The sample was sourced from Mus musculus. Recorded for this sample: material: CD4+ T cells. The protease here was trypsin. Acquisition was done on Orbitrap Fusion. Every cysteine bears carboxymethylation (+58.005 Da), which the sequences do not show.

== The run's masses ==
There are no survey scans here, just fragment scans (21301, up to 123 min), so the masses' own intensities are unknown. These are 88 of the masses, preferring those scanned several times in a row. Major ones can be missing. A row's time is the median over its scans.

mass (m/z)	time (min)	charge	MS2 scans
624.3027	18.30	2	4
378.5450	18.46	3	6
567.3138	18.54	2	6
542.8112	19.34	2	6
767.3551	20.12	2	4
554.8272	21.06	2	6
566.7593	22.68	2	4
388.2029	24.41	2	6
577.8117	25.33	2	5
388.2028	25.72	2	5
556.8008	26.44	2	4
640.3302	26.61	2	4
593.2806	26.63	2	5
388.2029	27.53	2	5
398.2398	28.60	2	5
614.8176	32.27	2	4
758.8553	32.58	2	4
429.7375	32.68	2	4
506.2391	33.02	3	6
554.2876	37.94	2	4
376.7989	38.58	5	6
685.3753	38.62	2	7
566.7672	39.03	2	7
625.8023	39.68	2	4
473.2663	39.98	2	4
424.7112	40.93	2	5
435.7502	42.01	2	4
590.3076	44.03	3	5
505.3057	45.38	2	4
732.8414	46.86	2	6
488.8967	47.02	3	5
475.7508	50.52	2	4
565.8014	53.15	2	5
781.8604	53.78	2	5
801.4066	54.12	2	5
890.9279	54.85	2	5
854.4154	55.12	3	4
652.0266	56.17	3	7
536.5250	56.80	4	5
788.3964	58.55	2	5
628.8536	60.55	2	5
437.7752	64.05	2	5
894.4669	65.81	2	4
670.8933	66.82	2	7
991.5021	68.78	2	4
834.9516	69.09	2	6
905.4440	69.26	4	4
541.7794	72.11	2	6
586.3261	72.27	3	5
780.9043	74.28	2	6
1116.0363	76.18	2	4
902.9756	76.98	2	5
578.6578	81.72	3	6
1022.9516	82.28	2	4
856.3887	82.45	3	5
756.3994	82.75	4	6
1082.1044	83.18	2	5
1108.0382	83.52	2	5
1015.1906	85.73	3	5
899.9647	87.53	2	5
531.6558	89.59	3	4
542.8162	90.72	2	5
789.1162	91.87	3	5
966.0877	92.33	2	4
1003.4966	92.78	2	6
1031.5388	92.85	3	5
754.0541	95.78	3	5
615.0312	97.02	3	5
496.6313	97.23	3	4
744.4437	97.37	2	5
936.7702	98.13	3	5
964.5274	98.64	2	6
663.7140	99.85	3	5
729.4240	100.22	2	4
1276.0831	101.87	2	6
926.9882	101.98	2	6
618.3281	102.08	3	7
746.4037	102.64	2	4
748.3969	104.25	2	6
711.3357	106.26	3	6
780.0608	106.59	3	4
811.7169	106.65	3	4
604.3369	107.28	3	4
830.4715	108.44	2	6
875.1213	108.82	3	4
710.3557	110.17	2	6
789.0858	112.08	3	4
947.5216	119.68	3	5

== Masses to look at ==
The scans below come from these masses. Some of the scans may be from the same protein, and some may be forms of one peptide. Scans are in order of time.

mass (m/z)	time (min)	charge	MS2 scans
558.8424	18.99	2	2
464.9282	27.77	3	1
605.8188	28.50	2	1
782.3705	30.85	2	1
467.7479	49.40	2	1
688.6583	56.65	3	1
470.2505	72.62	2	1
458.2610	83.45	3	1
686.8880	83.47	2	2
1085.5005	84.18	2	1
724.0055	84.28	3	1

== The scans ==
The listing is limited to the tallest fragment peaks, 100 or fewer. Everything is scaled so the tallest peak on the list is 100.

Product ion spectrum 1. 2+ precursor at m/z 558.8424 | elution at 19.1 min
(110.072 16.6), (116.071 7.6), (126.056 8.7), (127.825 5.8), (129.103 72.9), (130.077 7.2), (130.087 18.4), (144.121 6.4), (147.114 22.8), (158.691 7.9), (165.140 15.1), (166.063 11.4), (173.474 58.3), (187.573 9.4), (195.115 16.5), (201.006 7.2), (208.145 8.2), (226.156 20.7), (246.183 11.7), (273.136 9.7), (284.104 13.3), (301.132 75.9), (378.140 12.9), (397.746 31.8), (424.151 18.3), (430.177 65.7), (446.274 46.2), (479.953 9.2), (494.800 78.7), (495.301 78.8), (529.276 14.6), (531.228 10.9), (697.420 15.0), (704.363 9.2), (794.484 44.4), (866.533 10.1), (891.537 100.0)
Candidate peptides:
1. KPPPPSAPVVK	high
Source protein: SH3 domain-containing kinase-binding protein 1 (Sh3kbp1, Q8R550)
Marked peaks:
891.537,y9
495.301,y10^2 13C
494.800,y10^2
129.103,y1-H2O
446.274,y9^2
794.484,y8
397.746,y8^2
147.114,y1
226.156,b2
130.087,y1-NH3
195.115,internal PP
246.183,y2
208.145,b2-H2O

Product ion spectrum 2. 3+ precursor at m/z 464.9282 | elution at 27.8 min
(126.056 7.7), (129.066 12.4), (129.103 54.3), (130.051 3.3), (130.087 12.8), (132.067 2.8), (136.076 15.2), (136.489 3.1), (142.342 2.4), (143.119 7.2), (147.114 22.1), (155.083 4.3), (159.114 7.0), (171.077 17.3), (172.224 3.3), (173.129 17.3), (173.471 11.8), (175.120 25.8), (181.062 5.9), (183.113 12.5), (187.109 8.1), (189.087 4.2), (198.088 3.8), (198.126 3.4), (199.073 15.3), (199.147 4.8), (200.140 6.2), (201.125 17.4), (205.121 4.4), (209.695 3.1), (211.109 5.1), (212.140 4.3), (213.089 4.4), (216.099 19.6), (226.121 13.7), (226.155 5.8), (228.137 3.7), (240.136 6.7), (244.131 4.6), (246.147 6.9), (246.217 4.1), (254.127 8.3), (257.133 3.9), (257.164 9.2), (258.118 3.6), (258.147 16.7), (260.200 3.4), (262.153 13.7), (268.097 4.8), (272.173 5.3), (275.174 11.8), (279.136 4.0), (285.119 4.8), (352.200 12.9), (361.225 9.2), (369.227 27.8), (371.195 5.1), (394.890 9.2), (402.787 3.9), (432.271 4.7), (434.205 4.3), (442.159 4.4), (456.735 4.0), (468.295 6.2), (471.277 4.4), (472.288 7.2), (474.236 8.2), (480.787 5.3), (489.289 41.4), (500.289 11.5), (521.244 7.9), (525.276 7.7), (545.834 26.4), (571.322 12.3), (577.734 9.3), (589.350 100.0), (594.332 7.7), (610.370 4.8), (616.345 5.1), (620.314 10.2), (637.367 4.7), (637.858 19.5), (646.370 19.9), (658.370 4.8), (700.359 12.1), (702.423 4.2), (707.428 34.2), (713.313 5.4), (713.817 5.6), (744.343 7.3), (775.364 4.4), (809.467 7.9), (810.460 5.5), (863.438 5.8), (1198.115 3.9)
Candidate peptides:
1. TNSLNRPGALPPR	high
Source protein: SH3 domain-containing kinase-binding protein 1 (Sh3kbp1, Q8R550)
Marked peaks:
589.350,y11^2
489.289,y9^2
707.428,y7
369.227,y3
545.834,y10^2
175.120,y1
646.370,y12^2
216.099,b2
637.858,y12-NH3^2
199.073,b2-NH3
226.121,internal PGA
352.200,y3-NH3
272.173,y2
285.119,b3-H2O
610.370,y6
432.271,y8^2
637.367,y12-H2O^2
198.088,b2-H2O

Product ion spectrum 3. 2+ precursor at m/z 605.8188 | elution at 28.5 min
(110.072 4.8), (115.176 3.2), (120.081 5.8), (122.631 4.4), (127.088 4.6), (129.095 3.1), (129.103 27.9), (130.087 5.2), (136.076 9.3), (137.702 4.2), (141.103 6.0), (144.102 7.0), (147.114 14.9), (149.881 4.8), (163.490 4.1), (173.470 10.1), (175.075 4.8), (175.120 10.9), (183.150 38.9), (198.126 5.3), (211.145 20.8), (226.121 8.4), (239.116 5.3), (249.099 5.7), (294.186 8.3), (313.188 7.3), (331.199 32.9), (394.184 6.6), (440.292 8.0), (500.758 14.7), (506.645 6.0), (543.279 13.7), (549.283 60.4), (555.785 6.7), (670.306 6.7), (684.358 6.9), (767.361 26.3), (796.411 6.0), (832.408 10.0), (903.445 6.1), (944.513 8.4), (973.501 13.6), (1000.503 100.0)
Candidate peptides:
1. LPPATSTPDPSK	high
Source protein: SH3 domain-containing kinase-binding protein 1 (Sh3kbp1, Q8R550)
Marked peaks:
1000.503,y10
549.283,y11^2
183.150,a2
331.199,y3
129.103,y1-H2O
211.145,b2
147.114,y1
500.758,y10^2
543.279,y5
832.408,y8
313.188,y3-H2O
903.445,y9
130.087,y1-NH3

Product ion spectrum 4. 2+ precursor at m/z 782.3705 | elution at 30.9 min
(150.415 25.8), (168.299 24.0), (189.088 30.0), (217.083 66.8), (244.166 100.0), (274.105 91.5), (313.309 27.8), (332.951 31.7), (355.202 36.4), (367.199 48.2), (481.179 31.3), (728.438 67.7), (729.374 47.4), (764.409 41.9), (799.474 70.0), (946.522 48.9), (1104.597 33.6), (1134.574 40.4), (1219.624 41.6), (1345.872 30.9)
Candidate peptides:
1. SEGAN[Deamidated]GTM[Oxidation]ATAAIQPK	fairly high
Source protein: SH3 domain-containing kinase-binding protein 1 (Sh3kbp1, Q8R550)
Marked peaks:
244.166,y2
274.105,b3
799.474,y8
728.438,y7
217.083,b2
355.202,y3-NH3
189.088,a2

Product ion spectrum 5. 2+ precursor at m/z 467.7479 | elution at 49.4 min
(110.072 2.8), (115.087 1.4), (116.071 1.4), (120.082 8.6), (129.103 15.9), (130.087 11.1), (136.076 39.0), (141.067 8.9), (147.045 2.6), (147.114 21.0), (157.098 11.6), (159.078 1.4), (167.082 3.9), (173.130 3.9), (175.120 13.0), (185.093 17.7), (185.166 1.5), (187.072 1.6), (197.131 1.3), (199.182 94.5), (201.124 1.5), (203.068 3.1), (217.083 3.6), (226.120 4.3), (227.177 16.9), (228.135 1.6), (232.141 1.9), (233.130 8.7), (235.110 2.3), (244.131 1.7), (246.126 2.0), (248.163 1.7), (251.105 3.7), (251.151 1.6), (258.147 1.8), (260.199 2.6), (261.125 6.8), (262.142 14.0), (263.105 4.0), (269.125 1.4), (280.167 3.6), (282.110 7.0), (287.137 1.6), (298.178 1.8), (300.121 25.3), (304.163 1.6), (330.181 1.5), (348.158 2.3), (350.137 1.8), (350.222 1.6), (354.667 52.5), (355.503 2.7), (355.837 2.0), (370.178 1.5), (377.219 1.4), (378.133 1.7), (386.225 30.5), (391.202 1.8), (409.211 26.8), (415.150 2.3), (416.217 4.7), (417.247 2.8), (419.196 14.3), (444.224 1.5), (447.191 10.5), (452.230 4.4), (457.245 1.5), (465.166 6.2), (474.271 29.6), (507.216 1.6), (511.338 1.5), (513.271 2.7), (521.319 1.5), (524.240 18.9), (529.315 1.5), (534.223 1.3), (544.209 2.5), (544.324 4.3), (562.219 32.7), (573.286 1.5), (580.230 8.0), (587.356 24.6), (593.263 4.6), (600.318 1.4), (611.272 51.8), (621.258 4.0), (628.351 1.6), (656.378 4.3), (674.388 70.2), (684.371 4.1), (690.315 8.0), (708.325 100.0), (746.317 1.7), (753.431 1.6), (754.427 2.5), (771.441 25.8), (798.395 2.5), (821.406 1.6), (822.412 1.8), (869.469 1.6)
Candidate peptides:
1. LLPSDFDK	high
Source protein: SH3 domain-containing kinase-binding protein 1 (Sh3kbp1, Q8R550)
Marked peaks:
708.325,y6
199.182,a2
354.667,y6^2
611.272,y5
562.219,internal PSDFD
409.211,y3
300.121,internal PSD
147.114,y1
524.240,y4
185.093,internal PS
227.177,b2
129.103,y1-H2O
262.142,y2
157.098,internal PS-CO
130.087,y1-NH3
447.191,internal PSDF
120.082,immonium F
690.315,y6-H2O
282.110,internal PSD-H2O
465.166,internal SDFD
593.263,y5-H2O
263.105,internal DF
167.082,internal PS-H2O
280.167,internal LPS-H2O
203.068,internal SD
235.110,internal DF-CO
298.178,internal LPS
391.202,y3-H2O
350.137,internal SDF
244.131,y2-H2O
378.133,internal DFD
821.406,y7
507.216,y4-NH3
Likely interfering peptide: YPSLGLER, charge 2, m/z 467.75; its peaks: y1 175.120, b2 261.125, y2 304.163, b3 348.158, y3 417.247, y4 474.271, y5 587.356, y6 674.388, y7 771.441

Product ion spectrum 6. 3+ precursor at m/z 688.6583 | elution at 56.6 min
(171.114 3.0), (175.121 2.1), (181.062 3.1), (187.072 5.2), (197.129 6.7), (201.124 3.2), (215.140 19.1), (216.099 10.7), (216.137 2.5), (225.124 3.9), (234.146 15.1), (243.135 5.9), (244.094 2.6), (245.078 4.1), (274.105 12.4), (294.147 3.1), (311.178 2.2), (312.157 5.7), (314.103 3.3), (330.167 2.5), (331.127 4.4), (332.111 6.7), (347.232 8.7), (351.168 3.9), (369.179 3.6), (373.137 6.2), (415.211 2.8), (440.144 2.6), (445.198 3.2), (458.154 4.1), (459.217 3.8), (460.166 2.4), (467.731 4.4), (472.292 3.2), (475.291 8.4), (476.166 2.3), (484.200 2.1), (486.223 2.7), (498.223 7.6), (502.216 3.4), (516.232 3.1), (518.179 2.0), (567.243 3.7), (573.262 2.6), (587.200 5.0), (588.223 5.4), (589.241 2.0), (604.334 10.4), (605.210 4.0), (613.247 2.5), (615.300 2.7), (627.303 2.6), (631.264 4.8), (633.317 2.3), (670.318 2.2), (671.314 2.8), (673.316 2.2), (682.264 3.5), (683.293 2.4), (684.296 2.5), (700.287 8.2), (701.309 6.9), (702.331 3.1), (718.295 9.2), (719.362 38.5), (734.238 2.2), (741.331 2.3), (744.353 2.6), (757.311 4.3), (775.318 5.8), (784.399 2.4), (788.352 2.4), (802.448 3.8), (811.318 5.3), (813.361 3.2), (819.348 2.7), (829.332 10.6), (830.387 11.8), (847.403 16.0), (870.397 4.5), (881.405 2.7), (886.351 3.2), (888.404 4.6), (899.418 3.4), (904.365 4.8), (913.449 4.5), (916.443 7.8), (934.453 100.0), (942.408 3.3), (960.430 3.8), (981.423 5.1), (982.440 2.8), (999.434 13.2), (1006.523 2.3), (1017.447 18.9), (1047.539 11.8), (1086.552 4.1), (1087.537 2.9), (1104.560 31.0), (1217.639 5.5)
Candidate peptides:
1. ELSGESDELGISQDEQLSK	high
Source protein: SH3 domain-containing kinase-binding protein 1 (Sh3kbp1, Q8R550)
Marked peaks:
934.453,y8
719.362,y6
1104.560,y10
215.140,a2
1017.447,b10
234.146,y2
999.434,b10-H2O
274.105,internal SGE
830.387,y7-NH3
1047.539,y9
216.099,internal SQ
829.332,b8-H2O
604.334,y5
718.295,b7
347.232,y3
475.291,y4
700.287,b7-H2O
916.443,y8-H2O
498.223,b5-H2O
332.111,internal ESD
373.137,internal QDE
243.135,b2
312.157,b3-H2O
1217.639,y11
187.072,internal GE
331.127,internal SQD
467.731,y8^2
245.078,internal DE
1086.552,y10-H2O
225.124,b2-H2O
459.217,y8-NH3^2
960.430,b9
369.179,b4-H2O
314.103,internal ESD-H2O
942.408,b9-H2O
445.198,internal SDEL
201.124,internal LS
702.331,y6-NH3
516.232,b5
171.114,internal LG
1087.537,y10-NH3
415.211,y7-H2O^2
486.223,internal DEQL
244.094,internal QD
216.137,y2-H2O
330.167,b3

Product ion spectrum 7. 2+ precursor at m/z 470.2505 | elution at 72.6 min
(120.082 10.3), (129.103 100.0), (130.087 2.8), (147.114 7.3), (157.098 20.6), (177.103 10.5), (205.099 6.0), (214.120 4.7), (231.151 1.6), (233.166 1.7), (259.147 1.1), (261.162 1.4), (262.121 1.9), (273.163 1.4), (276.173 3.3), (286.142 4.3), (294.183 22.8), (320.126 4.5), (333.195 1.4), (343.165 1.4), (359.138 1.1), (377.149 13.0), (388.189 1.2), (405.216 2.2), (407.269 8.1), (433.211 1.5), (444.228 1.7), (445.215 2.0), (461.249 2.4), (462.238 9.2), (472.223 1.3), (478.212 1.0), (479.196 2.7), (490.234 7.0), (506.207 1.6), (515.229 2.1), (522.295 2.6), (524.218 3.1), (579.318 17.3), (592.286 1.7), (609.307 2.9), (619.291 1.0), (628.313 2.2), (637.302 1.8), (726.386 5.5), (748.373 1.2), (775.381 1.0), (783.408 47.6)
Candidate peptides:
1. GVGFGDIFK	high
Source protein: SH3 domain-containing kinase-binding protein 1 (Sh3kbp1, Q8R550)
Marked peaks:
129.103,a2
783.408,y7
294.183,y2
157.098,b2
579.318,y5
377.149,internal GFGD
177.103,internal GF-CO
120.082,immonium F
407.269,y3
147.114,y1
205.099,internal GF
726.386,y6
214.120,b3
320.126,internal FGD
286.142,internal GDI
276.173,y2-H2O
130.087,y1-NH3
522.295,y4
461.249,precursor-H2O^2
628.313,b7-H2O
515.229,b6-H2O
262.121,internal GFG
233.166,internal IF-CO
433.211,internal FGDI
261.162,internal IF
775.381,b8-H2O

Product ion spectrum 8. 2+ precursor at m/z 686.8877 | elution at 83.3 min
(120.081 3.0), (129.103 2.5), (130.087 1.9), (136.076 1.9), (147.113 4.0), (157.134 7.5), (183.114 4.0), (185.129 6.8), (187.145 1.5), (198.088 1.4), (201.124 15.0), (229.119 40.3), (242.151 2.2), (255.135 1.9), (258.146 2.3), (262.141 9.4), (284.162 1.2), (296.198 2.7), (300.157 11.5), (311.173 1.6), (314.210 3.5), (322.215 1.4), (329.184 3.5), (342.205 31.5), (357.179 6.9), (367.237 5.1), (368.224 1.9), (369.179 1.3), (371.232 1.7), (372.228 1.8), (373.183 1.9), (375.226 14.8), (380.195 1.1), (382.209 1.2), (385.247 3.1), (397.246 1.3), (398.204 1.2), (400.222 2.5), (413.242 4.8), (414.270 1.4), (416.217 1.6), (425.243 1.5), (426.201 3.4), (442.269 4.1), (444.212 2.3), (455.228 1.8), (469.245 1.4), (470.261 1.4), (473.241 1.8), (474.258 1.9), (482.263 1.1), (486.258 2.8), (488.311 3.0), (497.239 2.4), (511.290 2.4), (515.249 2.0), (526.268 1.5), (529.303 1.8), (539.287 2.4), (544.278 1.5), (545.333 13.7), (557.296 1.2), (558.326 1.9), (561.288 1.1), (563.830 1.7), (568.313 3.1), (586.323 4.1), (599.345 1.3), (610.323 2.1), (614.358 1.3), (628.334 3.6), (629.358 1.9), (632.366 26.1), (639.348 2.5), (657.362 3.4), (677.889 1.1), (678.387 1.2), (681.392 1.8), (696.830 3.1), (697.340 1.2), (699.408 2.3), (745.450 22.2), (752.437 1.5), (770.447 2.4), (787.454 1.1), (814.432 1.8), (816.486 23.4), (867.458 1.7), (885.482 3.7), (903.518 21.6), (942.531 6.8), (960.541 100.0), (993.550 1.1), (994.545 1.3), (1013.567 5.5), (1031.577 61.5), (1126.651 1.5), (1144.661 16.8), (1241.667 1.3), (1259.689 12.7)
Candidate peptides:
1. IDLAGSALSGILDK	high
Source protein: SH3 domain-containing kinase-binding protein 1 (Sh3kbp1, Q8R550)
Marked peaks:
960.541,y10
1031.577,y11
229.119,b2
342.205,b3
632.366,y6
816.486,y8
745.450,y7
903.518,y9
1144.661,y12
201.124,a2
375.226,y3
545.333,y5
1259.689,y13
300.157,internal DLA
262.141,y2
157.134,internal LA-CO
357.179,internal DLAG
942.531,y10-H2O
185.129,internal LA
1013.567,y11-H2O
413.242,b4
442.269,a5
147.113,y1
628.334,b7
314.210,a3
329.184,internal LAGS
385.247,a4
488.311,y4
129.103,y1-H2O
539.287,b6-H2O
258.146,internal LSG
242.151,internal LAG
610.323,b7-H2O
130.087,y1-NH3
529.303,a6
867.458,b10-H2O
563.830,y12-H2O^2
371.232,internal LSGI
1126.651,y12-H2O
470.261,b5
614.358,y6-H2O
557.296,b6
678.387,precursor-H2O^2 13C
677.889,precursor-H2O^2

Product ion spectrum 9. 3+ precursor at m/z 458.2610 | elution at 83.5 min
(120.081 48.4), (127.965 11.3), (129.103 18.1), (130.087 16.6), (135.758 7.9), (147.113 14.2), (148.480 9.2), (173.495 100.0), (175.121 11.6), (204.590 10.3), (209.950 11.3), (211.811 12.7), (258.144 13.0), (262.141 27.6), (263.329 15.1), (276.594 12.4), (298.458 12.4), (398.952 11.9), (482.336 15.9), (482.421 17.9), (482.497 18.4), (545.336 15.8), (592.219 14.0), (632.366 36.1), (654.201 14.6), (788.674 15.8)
Same neutral mass as scan 8, in a different charge state and at about the same time. Shared peaks include scan 8's y1, y2, y5 and y6.
Candidate peptides:
1. IDLAGSALSGILDK	fairly high
Source protein: SH3 domain-containing kinase-binding protein 1 (Sh3kbp1, Q8R550)
Marked peaks:
632.366,y6
262.141,y2
129.103,y1-H2O
130.087,y1-NH3
545.336,y5
147.113,y1
258.144,internal LSG

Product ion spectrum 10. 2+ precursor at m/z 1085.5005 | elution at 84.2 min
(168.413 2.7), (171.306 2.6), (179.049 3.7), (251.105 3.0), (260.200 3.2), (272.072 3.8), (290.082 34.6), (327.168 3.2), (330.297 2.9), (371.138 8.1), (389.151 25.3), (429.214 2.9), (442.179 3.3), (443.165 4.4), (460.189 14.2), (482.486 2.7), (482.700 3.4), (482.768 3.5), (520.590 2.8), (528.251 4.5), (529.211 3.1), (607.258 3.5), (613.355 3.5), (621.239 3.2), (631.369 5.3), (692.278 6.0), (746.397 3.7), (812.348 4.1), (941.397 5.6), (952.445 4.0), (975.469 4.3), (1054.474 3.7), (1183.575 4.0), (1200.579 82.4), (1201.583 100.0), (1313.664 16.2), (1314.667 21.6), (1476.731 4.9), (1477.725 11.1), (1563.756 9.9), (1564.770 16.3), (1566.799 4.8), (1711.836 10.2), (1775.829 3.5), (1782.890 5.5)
Candidate peptides:
1. CQVAFSYLPQNDDELELK	high
Source protein: SH3 domain-containing kinase-binding protein 1 (Sh3kbp1, Q8R550)
Marked peaks:
1201.583,y10 13C
1200.579,y10
290.082,b2
389.151,b3
1314.667,y11 13C
1564.770,y13 13C
1313.664,y11
460.189,b4
1563.756,y13
371.138,b3-H2O
631.369,y5
1476.731,y12
443.165,b4-NH3
975.469,y8
272.072,b2-H2O
746.397,y6
613.355,y5-H2O
607.258,b5
442.179,b4-H2O
260.200,y2
251.105,internal SY

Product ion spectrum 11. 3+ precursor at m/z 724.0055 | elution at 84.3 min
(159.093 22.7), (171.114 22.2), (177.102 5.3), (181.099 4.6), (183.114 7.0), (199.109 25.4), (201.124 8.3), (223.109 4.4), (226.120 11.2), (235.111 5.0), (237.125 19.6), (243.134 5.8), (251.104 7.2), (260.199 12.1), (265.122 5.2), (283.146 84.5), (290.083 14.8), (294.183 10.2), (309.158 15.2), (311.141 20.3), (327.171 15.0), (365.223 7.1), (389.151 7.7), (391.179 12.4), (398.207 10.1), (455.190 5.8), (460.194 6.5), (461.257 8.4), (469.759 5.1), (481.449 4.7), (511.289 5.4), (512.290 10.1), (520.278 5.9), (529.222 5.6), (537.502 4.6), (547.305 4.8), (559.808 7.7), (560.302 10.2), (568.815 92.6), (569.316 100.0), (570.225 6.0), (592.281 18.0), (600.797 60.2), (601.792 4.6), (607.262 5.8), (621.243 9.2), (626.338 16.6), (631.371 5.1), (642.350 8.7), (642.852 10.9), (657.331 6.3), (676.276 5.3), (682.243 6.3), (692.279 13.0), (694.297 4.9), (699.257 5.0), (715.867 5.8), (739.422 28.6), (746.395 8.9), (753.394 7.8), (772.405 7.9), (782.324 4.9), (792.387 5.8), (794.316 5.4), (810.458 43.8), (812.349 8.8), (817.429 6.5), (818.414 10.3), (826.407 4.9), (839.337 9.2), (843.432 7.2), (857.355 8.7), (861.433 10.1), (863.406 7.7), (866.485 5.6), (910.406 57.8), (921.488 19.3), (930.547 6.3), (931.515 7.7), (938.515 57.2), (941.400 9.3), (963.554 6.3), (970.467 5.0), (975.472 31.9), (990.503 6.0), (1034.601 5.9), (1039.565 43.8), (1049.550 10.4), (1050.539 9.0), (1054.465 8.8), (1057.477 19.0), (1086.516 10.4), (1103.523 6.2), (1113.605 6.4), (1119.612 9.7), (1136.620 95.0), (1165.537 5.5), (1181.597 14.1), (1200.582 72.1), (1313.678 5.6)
Same neutral mass as scan 10, in a different charge state and at about the same time. Recurring here: that scan's b4, b5, y2, y5, y6, y8, y10 and y11.
Candidate peptides:
1. CQVAFSYLPQNDDELELK	high
Source protein: SH3 domain-containing kinase-binding protein 1 (Sh3kbp1, Q8R550)
Marked peaks:
1200.582,y10
600.797,y10^2
975.472,y8
592.281,y10-NH3^2
290.083,b2
260.199,y2
1086.516,y9-NH3
861.433,y7
839.337,b7-H2O
746.395,y6
857.355,b7
389.151,b3
843.432,y7-H2O
460.194,b4
657.331,y11^2
1103.523,y9
607.262,b5
1313.678,y11
676.276,b6-H2O
631.371,y5
694.297,b6

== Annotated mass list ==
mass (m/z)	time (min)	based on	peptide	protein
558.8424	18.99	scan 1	KPPPPSAPVVK	Sh3kbp1
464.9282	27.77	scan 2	TNSLNRPGALPPR	Sh3kbp1
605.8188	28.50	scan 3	LPPATSTPDPSK	Sh3kbp1
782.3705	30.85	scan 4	SEGAN[Deamidated]GTM[Oxidation]ATAAIQPK	Sh3kbp1
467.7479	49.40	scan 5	LLPSDFDK	Sh3kbp1
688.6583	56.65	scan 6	ELSGESDELGISQDEQLSK	Sh3kbp1
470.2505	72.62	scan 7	GVGFGDIFK	Sh3kbp1
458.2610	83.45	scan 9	IDLAGSALSGILDK	Sh3kbp1
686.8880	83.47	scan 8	IDLAGSALSGILDK	Sh3kbp1
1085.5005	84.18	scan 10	CQVAFSYLPQNDDELELK	Sh3kbp1
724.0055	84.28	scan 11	CQVAFSYLPQNDDELELK	Sh3kbp1

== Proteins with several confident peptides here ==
- Scans 1, 2, 3, 4, 5, 6, 7, 8, 9, 10 and 11: 9 peptides of SH3 domain-containing kinase-binding protein 1 (Sh3kbp1, Q8R550). These scans cover residues 103-120, 154-172, 237-252, 256-264, 292-303, 369-376, 383-393, 452-464 and 483-496 of its 709 residues.